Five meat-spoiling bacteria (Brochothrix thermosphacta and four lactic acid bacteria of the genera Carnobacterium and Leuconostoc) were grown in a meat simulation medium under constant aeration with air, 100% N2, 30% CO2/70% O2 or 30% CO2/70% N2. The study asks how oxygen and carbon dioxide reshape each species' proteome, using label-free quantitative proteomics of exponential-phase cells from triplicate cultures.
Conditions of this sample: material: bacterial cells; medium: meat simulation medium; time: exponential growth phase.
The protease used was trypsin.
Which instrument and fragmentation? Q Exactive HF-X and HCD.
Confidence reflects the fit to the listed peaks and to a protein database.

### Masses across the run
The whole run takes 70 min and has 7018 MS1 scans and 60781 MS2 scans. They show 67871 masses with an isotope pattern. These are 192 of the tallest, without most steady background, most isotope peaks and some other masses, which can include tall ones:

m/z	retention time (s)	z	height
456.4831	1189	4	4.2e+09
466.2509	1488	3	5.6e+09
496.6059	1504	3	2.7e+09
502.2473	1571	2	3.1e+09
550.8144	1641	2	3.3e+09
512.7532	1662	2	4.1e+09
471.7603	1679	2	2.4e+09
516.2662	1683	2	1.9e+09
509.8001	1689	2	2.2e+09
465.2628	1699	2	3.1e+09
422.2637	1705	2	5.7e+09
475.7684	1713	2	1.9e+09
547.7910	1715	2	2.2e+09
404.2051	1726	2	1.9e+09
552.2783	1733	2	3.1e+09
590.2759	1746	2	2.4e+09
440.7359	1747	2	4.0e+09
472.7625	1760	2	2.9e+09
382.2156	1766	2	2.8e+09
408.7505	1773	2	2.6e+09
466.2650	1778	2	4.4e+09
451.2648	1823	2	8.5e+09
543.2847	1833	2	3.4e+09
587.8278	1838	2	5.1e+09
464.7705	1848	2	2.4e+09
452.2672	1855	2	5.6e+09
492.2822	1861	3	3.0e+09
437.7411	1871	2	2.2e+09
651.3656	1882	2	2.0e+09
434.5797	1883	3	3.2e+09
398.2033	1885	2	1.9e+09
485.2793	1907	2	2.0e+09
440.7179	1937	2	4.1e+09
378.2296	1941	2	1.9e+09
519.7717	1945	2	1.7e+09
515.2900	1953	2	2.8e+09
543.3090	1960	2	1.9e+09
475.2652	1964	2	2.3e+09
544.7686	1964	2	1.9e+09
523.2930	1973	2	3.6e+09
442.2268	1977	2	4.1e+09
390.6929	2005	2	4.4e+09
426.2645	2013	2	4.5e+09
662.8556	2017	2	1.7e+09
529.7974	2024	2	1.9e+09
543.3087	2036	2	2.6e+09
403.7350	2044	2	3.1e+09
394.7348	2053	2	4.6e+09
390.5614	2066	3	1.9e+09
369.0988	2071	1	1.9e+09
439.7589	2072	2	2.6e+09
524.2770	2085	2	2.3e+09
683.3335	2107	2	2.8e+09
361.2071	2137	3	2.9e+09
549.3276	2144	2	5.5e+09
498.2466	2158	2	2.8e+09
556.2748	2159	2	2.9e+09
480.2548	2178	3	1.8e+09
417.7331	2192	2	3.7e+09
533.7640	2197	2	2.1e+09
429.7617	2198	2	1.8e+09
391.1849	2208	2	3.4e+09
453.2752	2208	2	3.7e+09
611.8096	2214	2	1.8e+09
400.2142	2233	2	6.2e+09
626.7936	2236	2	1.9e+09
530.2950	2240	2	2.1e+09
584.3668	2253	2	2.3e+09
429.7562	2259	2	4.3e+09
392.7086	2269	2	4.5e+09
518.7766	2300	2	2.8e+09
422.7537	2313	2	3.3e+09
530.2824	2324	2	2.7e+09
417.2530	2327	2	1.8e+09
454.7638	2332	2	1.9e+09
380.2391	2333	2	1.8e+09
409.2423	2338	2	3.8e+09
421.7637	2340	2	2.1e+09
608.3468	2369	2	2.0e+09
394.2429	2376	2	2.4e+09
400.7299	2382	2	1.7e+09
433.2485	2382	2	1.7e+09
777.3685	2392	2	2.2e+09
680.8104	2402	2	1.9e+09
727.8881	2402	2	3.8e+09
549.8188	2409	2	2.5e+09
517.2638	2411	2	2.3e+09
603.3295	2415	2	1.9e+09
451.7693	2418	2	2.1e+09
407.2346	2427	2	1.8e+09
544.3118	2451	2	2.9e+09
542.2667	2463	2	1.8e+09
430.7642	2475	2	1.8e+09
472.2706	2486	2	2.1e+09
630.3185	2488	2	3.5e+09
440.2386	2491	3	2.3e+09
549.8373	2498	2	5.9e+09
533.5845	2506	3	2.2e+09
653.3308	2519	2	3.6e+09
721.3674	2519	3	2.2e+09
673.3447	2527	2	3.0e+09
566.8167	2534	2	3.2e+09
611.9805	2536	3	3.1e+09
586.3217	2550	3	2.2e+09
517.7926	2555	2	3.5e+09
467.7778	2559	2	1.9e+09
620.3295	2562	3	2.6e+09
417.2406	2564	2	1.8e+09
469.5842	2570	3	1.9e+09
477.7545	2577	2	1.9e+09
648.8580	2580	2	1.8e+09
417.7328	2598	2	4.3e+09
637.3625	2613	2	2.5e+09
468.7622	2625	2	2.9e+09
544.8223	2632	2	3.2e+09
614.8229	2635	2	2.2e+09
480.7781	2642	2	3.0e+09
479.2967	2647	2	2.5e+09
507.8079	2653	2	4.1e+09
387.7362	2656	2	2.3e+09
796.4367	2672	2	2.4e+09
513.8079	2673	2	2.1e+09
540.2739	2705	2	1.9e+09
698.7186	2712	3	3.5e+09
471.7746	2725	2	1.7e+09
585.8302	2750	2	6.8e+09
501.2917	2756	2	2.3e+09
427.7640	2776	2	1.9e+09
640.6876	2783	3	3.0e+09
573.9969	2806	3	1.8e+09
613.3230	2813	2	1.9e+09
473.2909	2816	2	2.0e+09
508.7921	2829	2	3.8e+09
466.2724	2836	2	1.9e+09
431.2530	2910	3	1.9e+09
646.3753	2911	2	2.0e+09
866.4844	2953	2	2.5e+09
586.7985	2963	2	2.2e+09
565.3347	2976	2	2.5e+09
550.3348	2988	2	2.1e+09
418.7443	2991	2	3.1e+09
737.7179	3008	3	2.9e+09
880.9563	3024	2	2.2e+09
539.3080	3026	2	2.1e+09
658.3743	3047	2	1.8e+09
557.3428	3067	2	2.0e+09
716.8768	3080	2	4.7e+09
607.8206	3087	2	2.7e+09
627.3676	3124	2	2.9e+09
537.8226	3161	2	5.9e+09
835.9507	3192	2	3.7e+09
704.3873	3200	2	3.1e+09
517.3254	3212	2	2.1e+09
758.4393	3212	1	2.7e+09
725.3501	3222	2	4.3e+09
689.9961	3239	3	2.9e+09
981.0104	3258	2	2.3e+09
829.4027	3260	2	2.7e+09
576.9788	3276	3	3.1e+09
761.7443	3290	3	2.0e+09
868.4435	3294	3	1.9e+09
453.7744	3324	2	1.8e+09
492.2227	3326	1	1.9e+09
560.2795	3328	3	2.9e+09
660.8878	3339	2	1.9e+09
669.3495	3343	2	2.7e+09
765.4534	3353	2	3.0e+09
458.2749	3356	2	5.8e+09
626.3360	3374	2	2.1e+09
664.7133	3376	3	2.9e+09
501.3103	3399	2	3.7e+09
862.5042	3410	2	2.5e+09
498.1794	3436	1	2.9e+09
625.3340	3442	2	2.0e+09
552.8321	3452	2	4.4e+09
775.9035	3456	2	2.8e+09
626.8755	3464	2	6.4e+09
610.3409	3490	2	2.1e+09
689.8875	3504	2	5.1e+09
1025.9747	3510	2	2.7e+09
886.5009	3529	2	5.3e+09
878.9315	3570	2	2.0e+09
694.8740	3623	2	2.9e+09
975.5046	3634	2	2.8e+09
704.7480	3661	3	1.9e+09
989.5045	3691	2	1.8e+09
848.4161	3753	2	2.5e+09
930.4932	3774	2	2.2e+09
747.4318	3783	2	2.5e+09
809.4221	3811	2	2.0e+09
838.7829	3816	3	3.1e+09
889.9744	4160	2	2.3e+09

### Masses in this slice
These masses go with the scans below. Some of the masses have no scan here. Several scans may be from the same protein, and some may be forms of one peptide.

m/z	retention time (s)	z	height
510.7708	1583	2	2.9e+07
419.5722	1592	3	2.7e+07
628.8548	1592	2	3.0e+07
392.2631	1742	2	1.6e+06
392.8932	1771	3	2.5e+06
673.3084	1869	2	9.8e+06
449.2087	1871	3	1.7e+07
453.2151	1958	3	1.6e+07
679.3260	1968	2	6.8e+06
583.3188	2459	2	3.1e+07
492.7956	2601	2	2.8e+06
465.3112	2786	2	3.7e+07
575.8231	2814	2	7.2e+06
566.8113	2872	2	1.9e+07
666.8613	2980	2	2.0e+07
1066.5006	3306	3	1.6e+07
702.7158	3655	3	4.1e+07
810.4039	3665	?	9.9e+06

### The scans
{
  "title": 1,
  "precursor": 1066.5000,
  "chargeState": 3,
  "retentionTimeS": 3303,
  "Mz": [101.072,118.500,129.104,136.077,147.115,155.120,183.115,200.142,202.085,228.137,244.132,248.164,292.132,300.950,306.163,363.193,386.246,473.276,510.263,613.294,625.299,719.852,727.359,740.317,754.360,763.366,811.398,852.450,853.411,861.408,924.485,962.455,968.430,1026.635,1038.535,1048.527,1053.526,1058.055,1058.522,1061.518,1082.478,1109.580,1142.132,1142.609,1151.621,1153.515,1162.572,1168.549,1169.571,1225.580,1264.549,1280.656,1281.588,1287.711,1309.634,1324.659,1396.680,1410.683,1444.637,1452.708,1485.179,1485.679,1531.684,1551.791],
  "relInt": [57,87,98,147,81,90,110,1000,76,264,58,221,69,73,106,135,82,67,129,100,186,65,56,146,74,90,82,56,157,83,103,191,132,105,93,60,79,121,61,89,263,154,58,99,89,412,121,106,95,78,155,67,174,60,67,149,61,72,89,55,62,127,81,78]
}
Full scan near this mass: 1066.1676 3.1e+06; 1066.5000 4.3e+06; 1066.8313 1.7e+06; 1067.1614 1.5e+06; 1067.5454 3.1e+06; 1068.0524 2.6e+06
Peptide call: NIPVYHQWLEDGVNSYQANDLDDFDTK with an M+1 precursor (prob. 60%) / NIPVYHQWLEDGVN[+0.9840]SYQANDLDDFDTK (prob. 35%)
The extra dalton could be deamidation or an isotope peak.
Protein: Glycosyltransferase (KII88_01750, A0AB35FXA1)
Marked peaks for the first candidate: 200.142 -> a_2 | 1153.515 -> y_10 | 228.137 -> b_2 | 1082.478 -> y_9 | 248.164 -> y_2 | 625.299 -> y_5 | 1281.588 -> y_11 | 853.411 -> y_7 | 1264.549 -> y_11-NH3 | 136.077 -> immonium Y | 740.317 -> y_6 | 363.193 -> y_3 | 968.430 -> y_8 | 510.263 -> y_4 | 1485.679 -> y_25^2+ iso1 | 129.104 -> y_1-H2O | 1038.535 -> b_8 | 1444.637 -> y_12 | 1151.621 -> b_9 | 811.398 -> PVYHQW internal | 147.115 -> y_1 | 1531.684 -> y_13 | 1551.791 -> b_13 | 202.085 -> NS internal | 292.132 -> YQ internal | 1280.656 -> b_10 | 1485.179 -> y_25^2+ | 101.072 -> immonium Q | 852.450 -> b_7 | 1452.708 -> b_12

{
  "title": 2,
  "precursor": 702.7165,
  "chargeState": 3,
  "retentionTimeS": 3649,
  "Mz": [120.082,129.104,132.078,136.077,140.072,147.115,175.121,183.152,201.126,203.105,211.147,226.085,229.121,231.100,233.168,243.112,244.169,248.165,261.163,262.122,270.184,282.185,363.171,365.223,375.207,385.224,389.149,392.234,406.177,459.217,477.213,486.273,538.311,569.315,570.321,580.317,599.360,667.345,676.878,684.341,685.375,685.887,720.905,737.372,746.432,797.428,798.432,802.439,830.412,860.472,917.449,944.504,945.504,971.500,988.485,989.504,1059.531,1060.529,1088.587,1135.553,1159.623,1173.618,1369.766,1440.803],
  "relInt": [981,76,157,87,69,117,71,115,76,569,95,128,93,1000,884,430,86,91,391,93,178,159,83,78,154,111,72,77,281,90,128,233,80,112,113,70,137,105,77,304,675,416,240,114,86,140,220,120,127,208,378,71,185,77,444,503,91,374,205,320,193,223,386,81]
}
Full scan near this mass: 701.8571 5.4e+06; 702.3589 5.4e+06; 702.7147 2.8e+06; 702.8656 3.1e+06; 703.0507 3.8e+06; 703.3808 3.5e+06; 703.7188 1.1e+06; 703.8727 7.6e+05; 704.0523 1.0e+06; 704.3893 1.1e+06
Peptide call: LFNQYAPLAVENFLTHTK (prob. 99%)
Protein: Peptidyl-prolyl cis-trans isomerase (KIJ07_08535, A0ABS7V4V5)
Marked peaks: 120.082 -> immonium F | 233.168 -> a_2 | 243.112 -> NQ internal | 261.163 -> b_2 | 1369.766 -> y_12 | 406.177 -> NQY internal | 720.905 -> y_13^2+ | 486.273 -> y_4 | 860.472 -> y_7 | 1088.587 -> y_9 | 1159.623 -> y_10 | 282.185 -> APL internal | 375.207 -> b_3 | 599.360 -> y_5 | 477.213 -> NQYA internal | 802.439 -> y_14^2+ | 147.115 -> y_1 | 183.152 -> PL-CO internal | 737.372 -> b_6 | 385.224 -> y_3 | 211.147 -> PL internal | 229.121 -> VE internal | 262.122 -> FN internal | 248.165 -> y_2 | 136.077 -> immonium Y | 746.432 -> y_6 | 363.171 -> QYA internal | 1440.803 -> y_13 | 676.878 -> y_12-NH3^2+ | 971.500 -> y_8-H2O | 129.104 -> y_1-H2O | 201.126 -> VE-CO internal | 580.317 -> y_10^2+

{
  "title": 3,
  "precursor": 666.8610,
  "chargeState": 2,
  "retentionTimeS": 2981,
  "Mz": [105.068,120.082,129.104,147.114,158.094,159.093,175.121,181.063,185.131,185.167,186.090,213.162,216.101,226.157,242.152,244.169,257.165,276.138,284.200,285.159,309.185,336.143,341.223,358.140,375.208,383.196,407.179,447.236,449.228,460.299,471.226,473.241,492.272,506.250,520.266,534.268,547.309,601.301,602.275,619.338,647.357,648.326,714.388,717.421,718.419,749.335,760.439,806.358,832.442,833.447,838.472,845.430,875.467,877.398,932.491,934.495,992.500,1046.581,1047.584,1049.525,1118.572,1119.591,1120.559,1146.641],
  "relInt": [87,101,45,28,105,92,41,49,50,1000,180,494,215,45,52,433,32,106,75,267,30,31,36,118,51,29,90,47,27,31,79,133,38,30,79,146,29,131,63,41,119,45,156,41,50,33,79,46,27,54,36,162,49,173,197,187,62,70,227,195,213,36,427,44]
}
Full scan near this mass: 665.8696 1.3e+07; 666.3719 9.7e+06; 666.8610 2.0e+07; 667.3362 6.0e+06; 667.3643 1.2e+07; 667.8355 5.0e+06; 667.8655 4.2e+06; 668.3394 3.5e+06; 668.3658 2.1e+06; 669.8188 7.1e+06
Peptide call: VIAGFMIQGGDPK (prob. 99%)
Protein: Peptidyl-prolyl cis-trans isomerase (KIJ07_08535, A0ABS7V4V5)
Marked peaks: 185.167 -> a_2 | 213.162 -> b_2 | 244.169 -> y_2 | 1120.559 -> y_11 | 1049.525 -> y_10 | 186.090 -> QG internal | 845.430 -> y_8 | 714.388 -> y_7 | 473.241 -> y_5 | 601.301 -> y_6 | 358.140 -> QGGD internal | 276.138 -> AGF internal | 158.094 -> QG-CO internal | 120.082 -> immonium F | 407.179 -> AGFM internal | 520.266 -> FMIQ internal | 284.200 -> b_3 | 992.500 -> y_9 | 242.152 -> IQ internal | 185.131 -> IA internal | 129.104 -> y_1-H2O | 226.157 -> y_2-H2O | 619.338 -> b_6 | 341.223 -> b_4 | 336.143 -> GFM internal | 147.114 -> y_1 | 449.228 -> GFMI internal
Probably mixed in: SQWGDLLSGQSR, 2+, precursor 667.34. Ions: 175.121 -> y_1 | 216.101 -> b_2 | 447.236 -> y_4 | 534.268 -> y_5 | 647.357 -> y_6 | 760.439 -> y_7 | 875.467 -> y_8 | 932.491 -> y_9 | 1118.572 -> y_10

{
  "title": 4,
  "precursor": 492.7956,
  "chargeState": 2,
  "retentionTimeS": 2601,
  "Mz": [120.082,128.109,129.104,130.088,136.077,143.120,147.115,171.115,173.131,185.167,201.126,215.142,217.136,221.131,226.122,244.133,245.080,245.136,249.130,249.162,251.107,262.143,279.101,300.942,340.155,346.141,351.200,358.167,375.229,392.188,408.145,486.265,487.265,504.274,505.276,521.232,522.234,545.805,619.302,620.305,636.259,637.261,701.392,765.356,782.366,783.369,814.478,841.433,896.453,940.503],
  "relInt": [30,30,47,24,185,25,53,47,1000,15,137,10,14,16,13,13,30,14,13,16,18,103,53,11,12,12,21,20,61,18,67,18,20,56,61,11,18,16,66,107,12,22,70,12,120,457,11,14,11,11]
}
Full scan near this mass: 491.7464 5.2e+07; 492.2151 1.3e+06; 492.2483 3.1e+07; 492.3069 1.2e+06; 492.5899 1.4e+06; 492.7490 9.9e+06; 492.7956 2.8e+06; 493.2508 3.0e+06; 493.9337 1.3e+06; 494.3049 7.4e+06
Peptide call: VALPQLESK (prob. 90%)
Protein: Peptidyl-prolyl cis-trans isomerase (KIJ07_08535, A0ABS7V4V5)
Marked peaks: 701.392 -> y_6 | 147.115 -> y_1 | 171.115 -> b_2 | 129.104 -> y_1-H2O | 143.120 -> a_2 | 130.088 -> y_1-NH3 | 351.200 -> y_6^2+ | 814.478 -> y_7

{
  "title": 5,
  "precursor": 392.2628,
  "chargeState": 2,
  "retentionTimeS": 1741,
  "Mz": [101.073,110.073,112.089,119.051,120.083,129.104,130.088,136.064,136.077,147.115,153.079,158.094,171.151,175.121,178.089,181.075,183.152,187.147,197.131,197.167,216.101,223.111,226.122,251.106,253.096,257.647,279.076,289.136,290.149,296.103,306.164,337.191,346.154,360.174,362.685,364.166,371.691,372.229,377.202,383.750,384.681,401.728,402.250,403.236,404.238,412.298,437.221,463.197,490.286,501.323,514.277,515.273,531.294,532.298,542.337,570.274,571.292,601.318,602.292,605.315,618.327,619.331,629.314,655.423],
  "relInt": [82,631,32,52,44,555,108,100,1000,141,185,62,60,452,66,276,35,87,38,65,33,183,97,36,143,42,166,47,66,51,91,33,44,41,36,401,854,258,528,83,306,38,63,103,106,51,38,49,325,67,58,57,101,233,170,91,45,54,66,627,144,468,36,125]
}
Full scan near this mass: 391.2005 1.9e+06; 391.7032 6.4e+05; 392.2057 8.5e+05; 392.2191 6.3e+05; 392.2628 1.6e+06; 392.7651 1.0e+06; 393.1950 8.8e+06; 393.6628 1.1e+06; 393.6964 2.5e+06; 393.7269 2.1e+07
Peptide call: KIGLPQK (prob. 90%)
Protein: Glycosyltransferase family 2 protein (KII88_01065, A0AB35FWV7)
Marked peaks: 129.104 -> y_1-H2O | 372.229 -> y_3 | 542.337 -> y_5 | 147.115 -> y_1 | 655.423 -> y_6 | 130.088 -> y_1-NH3 | 383.750 -> prec-NH3^2+ | 101.073 -> immonium Q | 412.298 -> b_4

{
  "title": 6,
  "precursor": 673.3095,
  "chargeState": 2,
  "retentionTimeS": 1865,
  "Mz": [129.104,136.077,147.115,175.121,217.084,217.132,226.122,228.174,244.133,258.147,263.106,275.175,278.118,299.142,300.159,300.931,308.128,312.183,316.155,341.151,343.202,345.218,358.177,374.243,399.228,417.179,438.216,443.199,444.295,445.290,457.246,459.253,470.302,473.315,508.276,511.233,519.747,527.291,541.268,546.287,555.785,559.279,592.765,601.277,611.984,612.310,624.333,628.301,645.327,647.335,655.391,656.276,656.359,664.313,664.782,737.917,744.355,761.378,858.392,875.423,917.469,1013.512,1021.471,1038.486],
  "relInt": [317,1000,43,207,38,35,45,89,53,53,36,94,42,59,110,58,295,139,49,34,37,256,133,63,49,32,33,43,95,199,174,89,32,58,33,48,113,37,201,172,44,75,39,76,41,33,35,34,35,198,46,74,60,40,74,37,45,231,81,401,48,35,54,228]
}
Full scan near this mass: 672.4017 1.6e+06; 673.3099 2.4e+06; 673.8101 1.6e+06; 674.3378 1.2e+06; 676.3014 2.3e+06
Peptide call: SGYYNNTSFHR (prob. 99%)
Protein: Peptidyl-prolyl cis-trans isomerase (KIJ07_08535, A0ABS7V4V5)
Marked peaks: 136.077 -> immonium Y | 875.423 -> y_7 | 308.128 -> b_3 | 761.378 -> y_6 | 1038.486 -> y_8 | 175.121 -> y_1 | 647.335 -> y_5 | 546.287 -> y_4 | 312.183 -> y_2 | 519.747 -> y_8^2+ | 459.253 -> y_3 | 858.392 -> y_7-NH3 | 601.277 -> y_9^2+ | 1021.471 -> y_8-NH3 | 511.233 -> y_8-NH3^2+ | 744.355 -> y_6-NH3 | 278.118 -> YN internal | 592.765 -> y_9-NH3^2+ | 438.216 -> y_7^2+ | 417.179 -> NNTS internal

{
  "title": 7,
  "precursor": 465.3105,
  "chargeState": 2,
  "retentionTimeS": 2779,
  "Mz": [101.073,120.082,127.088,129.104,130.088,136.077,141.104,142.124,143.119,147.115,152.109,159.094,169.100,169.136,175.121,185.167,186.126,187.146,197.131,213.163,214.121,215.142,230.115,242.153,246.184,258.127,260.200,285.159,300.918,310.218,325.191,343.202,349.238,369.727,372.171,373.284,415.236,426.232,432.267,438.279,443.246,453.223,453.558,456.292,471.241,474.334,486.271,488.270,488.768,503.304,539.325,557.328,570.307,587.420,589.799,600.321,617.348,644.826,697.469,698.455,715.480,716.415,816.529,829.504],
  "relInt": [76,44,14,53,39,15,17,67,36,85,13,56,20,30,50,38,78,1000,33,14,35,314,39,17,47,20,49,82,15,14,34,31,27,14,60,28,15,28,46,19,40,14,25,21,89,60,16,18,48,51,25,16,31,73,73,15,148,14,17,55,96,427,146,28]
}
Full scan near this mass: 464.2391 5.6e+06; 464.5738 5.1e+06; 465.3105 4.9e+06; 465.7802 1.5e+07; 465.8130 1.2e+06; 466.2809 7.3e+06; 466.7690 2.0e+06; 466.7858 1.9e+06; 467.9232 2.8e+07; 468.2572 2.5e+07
Peptide call: ITQITILK (prob. 99%)
Protein: Peptidyl-prolyl cis-trans isomerase (KIJ07_08535, A0ABS7V4V5)
Marked peaks: 187.146 -> a_2 | 215.142 -> b_2 | 816.529 -> y_7 | 715.480 -> y_6 | 147.115 -> y_1 | 101.073 -> immonium Q | 587.420 -> y_5 | 474.334 -> y_4 | 698.455 -> y_6-NH3 | 129.104 -> y_1-H2O | 260.200 -> y_2 | 230.115 -> TQ internal | 130.088 -> y_1-NH3 | 325.191 -> b_3-H2O | 197.131 -> b_2-H2O | 343.202 -> b_3 | 373.284 -> y_3 | 349.238 -> y_6-H2O^2+ | 539.325 -> b_5-H2O | 456.292 -> b_4 | 438.279 -> b_4-H2O | 242.153 -> QI internal | 697.469 -> y_6-H2O
Probably mixed in: TLVNAWVK, 2+, precursor 465.78. Ions: 246.184 -> y_2 | 432.267 -> y_3 | 503.304 -> y_4 | 617.348 -> y_5 | 716.415 -> y_6 | 829.504 -> y_7

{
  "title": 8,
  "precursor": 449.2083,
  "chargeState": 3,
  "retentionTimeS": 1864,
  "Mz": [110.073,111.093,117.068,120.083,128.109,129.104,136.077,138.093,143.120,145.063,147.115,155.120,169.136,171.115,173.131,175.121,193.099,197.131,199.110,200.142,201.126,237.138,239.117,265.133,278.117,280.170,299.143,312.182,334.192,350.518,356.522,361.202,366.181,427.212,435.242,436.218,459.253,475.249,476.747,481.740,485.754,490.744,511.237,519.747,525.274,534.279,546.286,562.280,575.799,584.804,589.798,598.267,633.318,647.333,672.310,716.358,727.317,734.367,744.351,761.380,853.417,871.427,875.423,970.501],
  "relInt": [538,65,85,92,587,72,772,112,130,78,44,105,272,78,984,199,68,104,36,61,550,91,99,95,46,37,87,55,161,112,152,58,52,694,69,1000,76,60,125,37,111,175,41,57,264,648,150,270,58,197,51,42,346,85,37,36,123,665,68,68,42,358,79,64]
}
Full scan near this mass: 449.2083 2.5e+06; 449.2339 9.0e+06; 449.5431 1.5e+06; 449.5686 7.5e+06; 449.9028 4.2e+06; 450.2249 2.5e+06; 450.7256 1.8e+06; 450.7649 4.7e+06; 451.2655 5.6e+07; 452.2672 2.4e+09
Same neutral mass as scan 6, at another charge and at about the same time. Recurring here: scan 6's y_1, y_2, y_3, y_4, y_5, y_6, y_7 and y_8^2+.
Peptide call: SGYYNNTSFHR (prob. 99%)
Protein: Peptidyl-prolyl cis-trans isomerase (KIJ07_08535, A0ABS7V4V5)
Marked peaks: 136.077 -> immonium Y | 110.073 -> immonium H | 175.121 -> y_1 | 546.286 -> y_4 | 265.133 -> y_4-NH3^2+ | 120.083 -> immonium F | 117.068 -> a_2 | 647.333 -> y_5 | 875.423 -> y_7 | 145.063 -> b_2 | 459.253 -> y_3 | 744.351 -> y_6-NH3 | 761.380 -> y_6 | 519.747 -> y_8^2+ | 312.182 -> y_2 | 511.237 -> y_8-NH3^2+

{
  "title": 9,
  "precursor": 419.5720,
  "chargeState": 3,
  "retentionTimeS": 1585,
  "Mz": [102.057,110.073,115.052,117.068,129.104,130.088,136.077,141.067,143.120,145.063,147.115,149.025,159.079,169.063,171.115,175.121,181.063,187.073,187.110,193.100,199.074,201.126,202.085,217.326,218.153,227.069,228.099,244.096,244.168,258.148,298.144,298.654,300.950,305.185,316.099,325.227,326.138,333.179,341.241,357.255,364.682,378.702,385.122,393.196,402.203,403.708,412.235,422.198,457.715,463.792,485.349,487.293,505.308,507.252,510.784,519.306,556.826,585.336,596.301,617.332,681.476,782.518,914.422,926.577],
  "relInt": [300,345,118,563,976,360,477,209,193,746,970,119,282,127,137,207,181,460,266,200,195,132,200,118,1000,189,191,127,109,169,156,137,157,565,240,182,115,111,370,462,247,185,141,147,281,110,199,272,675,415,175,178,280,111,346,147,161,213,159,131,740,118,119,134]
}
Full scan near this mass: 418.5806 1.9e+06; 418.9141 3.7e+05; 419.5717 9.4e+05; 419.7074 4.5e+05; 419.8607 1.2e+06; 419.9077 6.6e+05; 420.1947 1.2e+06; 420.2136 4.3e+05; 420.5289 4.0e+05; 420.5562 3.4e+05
Peptide call: SGGEGSTPVKPIK (prob. 99%)
Protein: Peptidyl-prolyl cis-trans isomerase (KIJ07_08535, A0ABS7V4V5)
Marked peaks: 129.104 -> y_1-H2O | 147.115 -> y_1 | 145.063 -> b_2 | 681.476 -> y_6 | 117.068 -> a_2 | 357.255 -> y_3 | 463.792 -> y_9^2+ | 341.241 -> y_6^2+ | 130.088 -> y_1-NH3 | 102.057 -> immonium E | 585.336 -> y_12^2+ | 202.085 -> b_3 | 325.227 -> PVK internal | 485.349 -> y_4 | 556.826 -> y_11^2+ | 519.306 -> y_10-H2O^2+ | 926.577 -> y_9 | 244.096 -> GGE internal | 782.518 -> y_7

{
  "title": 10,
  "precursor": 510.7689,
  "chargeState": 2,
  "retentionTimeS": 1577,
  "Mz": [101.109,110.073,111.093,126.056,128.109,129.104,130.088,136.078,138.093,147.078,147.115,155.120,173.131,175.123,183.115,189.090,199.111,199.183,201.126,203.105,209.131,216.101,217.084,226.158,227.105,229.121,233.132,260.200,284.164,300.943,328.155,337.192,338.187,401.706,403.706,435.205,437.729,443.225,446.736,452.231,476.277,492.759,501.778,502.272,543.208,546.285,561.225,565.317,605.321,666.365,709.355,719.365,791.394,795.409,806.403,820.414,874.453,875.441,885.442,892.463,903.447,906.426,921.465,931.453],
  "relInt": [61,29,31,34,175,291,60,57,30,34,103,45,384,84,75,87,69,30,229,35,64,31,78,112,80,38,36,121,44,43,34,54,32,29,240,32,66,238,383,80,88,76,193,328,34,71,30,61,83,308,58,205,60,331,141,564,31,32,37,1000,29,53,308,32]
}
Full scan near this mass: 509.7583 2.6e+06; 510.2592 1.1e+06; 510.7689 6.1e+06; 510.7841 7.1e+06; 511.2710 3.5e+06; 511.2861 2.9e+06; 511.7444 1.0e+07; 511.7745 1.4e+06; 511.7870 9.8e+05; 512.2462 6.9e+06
Peptide call: VTTNESEIK (prob. 99%)
Protein: Peptidyl-prolyl cis-trans isomerase (KIJ07_08535, A0ABS7V4V5)
Marked peaks: 820.414 -> y_7 | 173.131 -> a_2 | 921.465 -> y_8 | 129.104 -> y_1-H2O | 201.126 -> b_2 | 719.365 -> y_6 | 260.200 -> y_2 | 147.115 -> y_1 | 476.277 -> y_4 | 605.321 -> y_5 | 452.231 -> y_8-H2O^2+ | 183.115 -> b_2-H2O | 101.109 -> immonium K | 130.088 -> y_1-NH3 | 284.164 -> b_3-H2O | 903.447 -> y_8-H2O | 401.706 -> y_7-H2O^2+
Probably mixed in: KPETINYR, 2+, precursor 510.79. Ions: 175.123 -> y_1 | 226.158 -> b_2 | 338.187 -> y_2 | 565.317 -> y_4 | 666.365 -> y_5 | 795.409 -> y_6 | 892.463 -> y_7

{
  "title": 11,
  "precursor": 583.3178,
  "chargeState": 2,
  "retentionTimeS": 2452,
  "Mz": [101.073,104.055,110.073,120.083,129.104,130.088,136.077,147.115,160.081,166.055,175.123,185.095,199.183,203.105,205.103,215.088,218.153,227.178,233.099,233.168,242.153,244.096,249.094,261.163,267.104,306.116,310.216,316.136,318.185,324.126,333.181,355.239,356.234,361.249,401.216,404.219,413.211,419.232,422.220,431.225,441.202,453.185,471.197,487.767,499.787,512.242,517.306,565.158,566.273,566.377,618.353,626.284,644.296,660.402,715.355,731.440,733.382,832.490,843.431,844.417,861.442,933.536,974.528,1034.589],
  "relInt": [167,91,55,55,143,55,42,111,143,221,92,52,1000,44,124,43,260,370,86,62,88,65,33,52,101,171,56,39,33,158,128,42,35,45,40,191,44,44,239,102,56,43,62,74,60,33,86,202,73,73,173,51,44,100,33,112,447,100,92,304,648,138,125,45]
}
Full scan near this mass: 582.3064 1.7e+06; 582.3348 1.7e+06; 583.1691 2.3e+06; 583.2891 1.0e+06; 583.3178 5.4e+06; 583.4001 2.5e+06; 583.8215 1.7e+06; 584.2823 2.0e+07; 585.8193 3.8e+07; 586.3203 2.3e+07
Peptide call: MTTTAGEITLK (prob. 90%)
Protein: Peptidyl-prolyl cis-trans isomerase (KIJ07_08535, A0ABS7V4V5)
Marked peaks: 129.104 -> y_1-H2O | 933.536 -> y_9 | 205.103 -> a_2 | 731.440 -> y_7 | 147.115 -> y_1 | 660.402 -> y_6 | 832.490 -> y_8 | 104.055 -> immonium M | 233.099 -> b_2 | 130.088 -> y_1-NH3 | 361.249 -> y_3 | 1034.589 -> y_10 | 215.088 -> b_2-H2O | 316.136 -> b_3-H2O

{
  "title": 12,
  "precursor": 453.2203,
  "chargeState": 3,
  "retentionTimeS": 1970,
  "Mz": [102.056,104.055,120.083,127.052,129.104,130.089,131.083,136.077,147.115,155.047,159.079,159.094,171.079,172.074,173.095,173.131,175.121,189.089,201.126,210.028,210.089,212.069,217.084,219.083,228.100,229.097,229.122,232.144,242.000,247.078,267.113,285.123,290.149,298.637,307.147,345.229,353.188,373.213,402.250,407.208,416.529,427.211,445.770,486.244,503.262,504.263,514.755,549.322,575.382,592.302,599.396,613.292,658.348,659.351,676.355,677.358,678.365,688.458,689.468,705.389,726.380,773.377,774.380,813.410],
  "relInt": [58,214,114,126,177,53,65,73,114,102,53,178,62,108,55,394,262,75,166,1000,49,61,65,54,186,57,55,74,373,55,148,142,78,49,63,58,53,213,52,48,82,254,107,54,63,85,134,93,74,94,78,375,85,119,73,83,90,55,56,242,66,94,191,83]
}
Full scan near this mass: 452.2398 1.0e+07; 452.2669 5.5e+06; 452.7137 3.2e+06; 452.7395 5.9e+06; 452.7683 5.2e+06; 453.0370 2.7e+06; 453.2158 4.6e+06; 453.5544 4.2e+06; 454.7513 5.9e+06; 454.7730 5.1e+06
Peptide call: GNGTGGTSIWHDR (prob. 99%)
Protein: Peptidyl-prolyl cis-trans isomerase (KIJ07_08535, A0ABS7V4V5)
Marked peaks: 613.292 -> y_4 | 175.121 -> y_1 | 427.211 -> y_3 | 159.094 -> immonium W | 514.755 -> y_9^2+ | 172.074 -> b_2 | 155.047 -> b_2-NH3 | 813.410 -> y_6 | 290.149 -> y_2 | 726.380 -> y_5 | 307.147 -> y_4^2+ | 212.069 -> b_3-NH3 | 229.097 -> b_3 | 486.244 -> y_8^2+ | 298.637 -> y_4-NH3^2+ | 407.208 -> y_6^2+

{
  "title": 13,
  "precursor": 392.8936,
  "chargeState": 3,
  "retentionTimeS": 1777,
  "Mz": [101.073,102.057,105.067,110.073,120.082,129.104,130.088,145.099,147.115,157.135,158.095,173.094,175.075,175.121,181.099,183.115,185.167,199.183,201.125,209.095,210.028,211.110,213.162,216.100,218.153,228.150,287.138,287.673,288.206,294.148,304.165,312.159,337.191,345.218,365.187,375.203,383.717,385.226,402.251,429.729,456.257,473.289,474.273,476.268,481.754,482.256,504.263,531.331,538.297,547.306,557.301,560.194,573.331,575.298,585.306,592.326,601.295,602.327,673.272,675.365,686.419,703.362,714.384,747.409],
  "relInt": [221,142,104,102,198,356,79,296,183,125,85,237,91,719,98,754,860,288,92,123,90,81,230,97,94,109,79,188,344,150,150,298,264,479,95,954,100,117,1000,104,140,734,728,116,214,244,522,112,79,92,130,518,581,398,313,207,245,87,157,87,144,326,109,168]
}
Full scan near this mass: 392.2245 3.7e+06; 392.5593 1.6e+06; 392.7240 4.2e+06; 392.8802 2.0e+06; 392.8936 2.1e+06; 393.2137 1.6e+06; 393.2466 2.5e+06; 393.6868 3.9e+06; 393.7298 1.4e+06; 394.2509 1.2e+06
Peptide call: VLSQDTDKLR with an M+2 precursor (prob. 90%)
Protein: Glycosyltransferase family 2 protein (KII88_01065, A0AB35FWV7)
Marked peaks: 185.167 -> a_2 | 175.121 -> y_1 | 288.206 -> y_2 | 482.256 -> y_8^2+ iso1 | 213.162 -> b_2 | 101.073 -> immonium Q | 481.754 -> y_8^2+ | 747.409 -> y_6 | 531.331 -> y_4 | 429.729 -> y_7-NH3^2+ | 158.095 -> y_1-NH3 | 538.297 -> y_9^2+

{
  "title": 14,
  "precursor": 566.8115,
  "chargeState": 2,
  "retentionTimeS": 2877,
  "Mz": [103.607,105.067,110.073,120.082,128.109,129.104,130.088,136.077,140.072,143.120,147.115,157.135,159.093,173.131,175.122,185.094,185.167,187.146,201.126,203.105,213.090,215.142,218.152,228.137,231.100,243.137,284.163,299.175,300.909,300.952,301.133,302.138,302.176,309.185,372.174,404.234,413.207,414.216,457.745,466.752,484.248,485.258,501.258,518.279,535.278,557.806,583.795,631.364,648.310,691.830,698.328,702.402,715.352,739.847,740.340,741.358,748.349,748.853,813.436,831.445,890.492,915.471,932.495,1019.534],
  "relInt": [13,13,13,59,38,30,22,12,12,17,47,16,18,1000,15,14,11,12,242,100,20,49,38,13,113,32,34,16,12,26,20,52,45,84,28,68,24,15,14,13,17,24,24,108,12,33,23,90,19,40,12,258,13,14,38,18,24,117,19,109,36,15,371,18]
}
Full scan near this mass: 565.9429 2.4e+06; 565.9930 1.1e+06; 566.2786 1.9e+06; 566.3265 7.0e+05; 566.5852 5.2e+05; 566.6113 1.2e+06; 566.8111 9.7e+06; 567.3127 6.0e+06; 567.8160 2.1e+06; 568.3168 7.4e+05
Peptide call: SITEAINWAK (prob. 99%)
Protein: Uncharacterized protein (KII88_06280, A0AB35G014)
Marked peaks: 173.131 -> a_2 | 932.495 -> y_8 | 702.402 -> y_6 | 201.126 -> b_2 | 231.100 -> TE internal | 831.445 -> y_7 | 518.279 -> y_4 | 203.105 -> TE-CO internal | 631.364 -> y_5 | 404.234 -> y_3 | 302.138 -> TEA internal | 215.142 -> IT internal | 147.115 -> y_1 | 302.176 -> b_3 | 218.152 -> y_2 | 284.163 -> b_3-H2O | 557.806 -> prec-H2O^2+ | 129.104 -> y_1-H2O | 372.174 -> NWA internal | 485.258 -> AINW internal | 413.207 -> b_4-H2O | 130.088 -> y_1-NH3 | 301.133 -> NW internal | 213.090 -> TE-H2O internal | 813.436 -> y_7-H2O | 159.093 -> immonium W | 484.248 -> b_5-H2O | 299.175 -> AIN internal | 414.216 -> INW internal | 915.471 -> b_8 | 457.745 -> y_8-H2O^2+ | 228.137 -> IN internal | 466.752 -> y_8^2+ | 187.146 -> IT-CO internal

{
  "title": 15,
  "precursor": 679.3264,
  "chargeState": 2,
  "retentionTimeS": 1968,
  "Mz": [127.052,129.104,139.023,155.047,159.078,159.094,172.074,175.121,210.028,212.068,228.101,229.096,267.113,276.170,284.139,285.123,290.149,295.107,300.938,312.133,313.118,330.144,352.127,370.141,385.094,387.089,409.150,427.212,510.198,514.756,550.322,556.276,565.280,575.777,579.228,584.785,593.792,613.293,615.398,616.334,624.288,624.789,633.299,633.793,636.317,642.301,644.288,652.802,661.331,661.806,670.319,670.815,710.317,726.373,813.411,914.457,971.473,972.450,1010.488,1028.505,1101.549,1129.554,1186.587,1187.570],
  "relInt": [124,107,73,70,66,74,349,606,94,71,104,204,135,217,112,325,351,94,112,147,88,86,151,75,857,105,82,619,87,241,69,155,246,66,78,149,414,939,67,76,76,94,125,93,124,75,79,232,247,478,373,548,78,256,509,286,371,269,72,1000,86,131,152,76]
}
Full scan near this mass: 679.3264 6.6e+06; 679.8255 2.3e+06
Same neutral mass as scan 12, at another charge and at about the same time. The peaks in common include that scan's b_3, y_1, y_2, y_3, y_4, y_5, y_6 and y_9^2+.
Peptide call: GNGTGGTSIWHDR (prob. 99%)
Protein: Peptidyl-prolyl cis-trans isomerase (KIJ07_08535, A0ABS7V4V5)
Marked peaks: 1028.505 -> y_9 | 613.293 -> y_4 | 427.212 -> y_3 | 175.121 -> y_1 | 670.815 -> prec-NH3^2+ | 813.411 -> y_6 | 593.792 -> y_11^2+ | 670.319 -> prec-H2O^2+ | 971.473 -> y_8 | 290.149 -> y_2 | 172.074 -> b_2 | 914.457 -> y_7 | 726.373 -> y_5 | 565.280 -> y_10^2+ | 514.756 -> y_9^2+ | 229.096 -> b_3 | 556.276 -> y_10-H2O^2+ | 584.785 -> y_11-H2O^2+ | 312.133 -> b_4-H2O | 1129.554 -> y_10 | 313.118 -> b_4-NH3 | 330.144 -> b_4 | 642.301 -> y_12-NH3^2+ | 370.141 -> b_5-NH3 | 159.094 -> immonium W | 1010.488 -> y_9-H2O | 212.068 -> b_3-NH3 | 155.047 -> b_2-NH3 | 159.078 -> GT internal

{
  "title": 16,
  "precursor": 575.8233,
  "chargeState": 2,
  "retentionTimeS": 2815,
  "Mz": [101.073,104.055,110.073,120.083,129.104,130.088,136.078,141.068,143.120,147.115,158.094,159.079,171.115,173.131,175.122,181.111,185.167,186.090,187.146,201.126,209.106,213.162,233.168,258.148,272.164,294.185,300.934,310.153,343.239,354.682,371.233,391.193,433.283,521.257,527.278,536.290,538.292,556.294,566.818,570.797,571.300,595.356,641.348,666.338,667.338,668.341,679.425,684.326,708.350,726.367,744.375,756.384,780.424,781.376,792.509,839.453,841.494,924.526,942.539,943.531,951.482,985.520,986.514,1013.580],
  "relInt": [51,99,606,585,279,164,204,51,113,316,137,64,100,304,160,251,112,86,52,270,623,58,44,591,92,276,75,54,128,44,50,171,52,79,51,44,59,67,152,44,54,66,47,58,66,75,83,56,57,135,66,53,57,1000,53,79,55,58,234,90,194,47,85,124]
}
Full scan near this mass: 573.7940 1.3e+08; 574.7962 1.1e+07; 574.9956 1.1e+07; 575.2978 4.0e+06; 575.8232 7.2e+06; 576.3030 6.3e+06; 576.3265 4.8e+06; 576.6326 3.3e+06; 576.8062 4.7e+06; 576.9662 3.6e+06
Peptide call: HATFVSTIFK (prob. 99%)
Protein: Glycosyltransferase family 2 protein (KII88_01065, A0AB35FWV7)
Marked peaks: 209.106 -> b_2 | 110.073 -> immonium H | 120.083 -> immonium F | 147.115 -> y_1 | 129.104 -> y_1-H2O | 294.185 -> y_2 | 181.111 -> a_2 | 942.539 -> y_8 | 130.088 -> y_1-NH3 | 566.818 -> prec-H2O^2+ | 726.367 -> b_7-H2O | 1013.580 -> y_9 | 986.514 -> b_9-H2O | 839.453 -> b_8-H2O | 556.294 -> b_5 | 744.375 -> b_7 | 595.356 -> y_5 | 924.526 -> y_8-H2O | 841.494 -> y_7 | 310.153 -> b_3

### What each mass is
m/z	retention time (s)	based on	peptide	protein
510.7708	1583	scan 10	VTTNESEIK	Peptidyl-prolyl cis-trans isomerase (A0ABS7V4V5)
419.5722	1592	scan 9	SGGEGSTPVKPIK	Peptidyl-prolyl cis-trans isomerase (A0ABS7V4V5)
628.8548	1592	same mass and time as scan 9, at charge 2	SGGEGSTPVKPIK	Peptidyl-prolyl cis-trans isomerase (A0ABS7V4V5)
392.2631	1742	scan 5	KIGLPQK	Glycosyltransferase family 2 protein (A0AB35FWV7)
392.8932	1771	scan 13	VLSQDTDKLR with an M+2 precursor	Glycosyltransferase family 2 protein (A0AB35FWV7)
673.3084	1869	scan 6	SGYYNNTSFHR	Peptidyl-prolyl cis-trans isomerase (A0ABS7V4V5)
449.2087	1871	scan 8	SGYYNNTSFHR	Peptidyl-prolyl cis-trans isomerase (A0ABS7V4V5)
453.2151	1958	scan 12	GNGTGGTSIWHDR	Peptidyl-prolyl cis-trans isomerase (A0ABS7V4V5)
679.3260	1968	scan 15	GNGTGGTSIWHDR	Peptidyl-prolyl cis-trans isomerase (A0ABS7V4V5)
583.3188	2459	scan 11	MTTTAGEITLK	Peptidyl-prolyl cis-trans isomerase (A0ABS7V4V5)
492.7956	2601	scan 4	VALPQLESK	Peptidyl-prolyl cis-trans isomerase (A0ABS7V4V5)
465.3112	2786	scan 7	ITQITILK	Peptidyl-prolyl cis-trans isomerase (A0ABS7V4V5)
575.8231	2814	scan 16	HATFVSTIFK	Glycosyltransferase family 2 protein (A0AB35FWV7)
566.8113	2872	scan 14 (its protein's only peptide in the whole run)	SITEAINWAK	Uncharacterized protein (A0AB35G014) (rests on one peptide)
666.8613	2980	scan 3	VIAGFMIQGGDPK	Peptidyl-prolyl cis-trans isomerase (A0ABS7V4V5)
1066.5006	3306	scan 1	NIPVYHQWLEDGVNSYQANDLDDFDTK with an M+1 precursor (uncertain)	Glycosyltransferase (A0AB35FXA1)
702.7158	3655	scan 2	LFNQYAPLAVENFLTHTK	Peptidyl-prolyl cis-trans isomerase (A0ABS7V4V5)
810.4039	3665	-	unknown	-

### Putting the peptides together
- Scans 2, 3, 4, 6, 7, 8, 9, 10, 11, 12 and 15: 9 peptides of Peptidyl-prolyl cis-trans isomerase (KIJ07_08535, A0ABS7V4V5). These scans cover residues 57-140 and 240-260 of its 263 residues.
- Scans 5, 13 and 16: 3 peptides of Glycosyltransferase family 2 protein (KII88_01065, A0AB35FWV7). These scans cover residues 26-35, 160-169 and 175-181 of its 302 residues.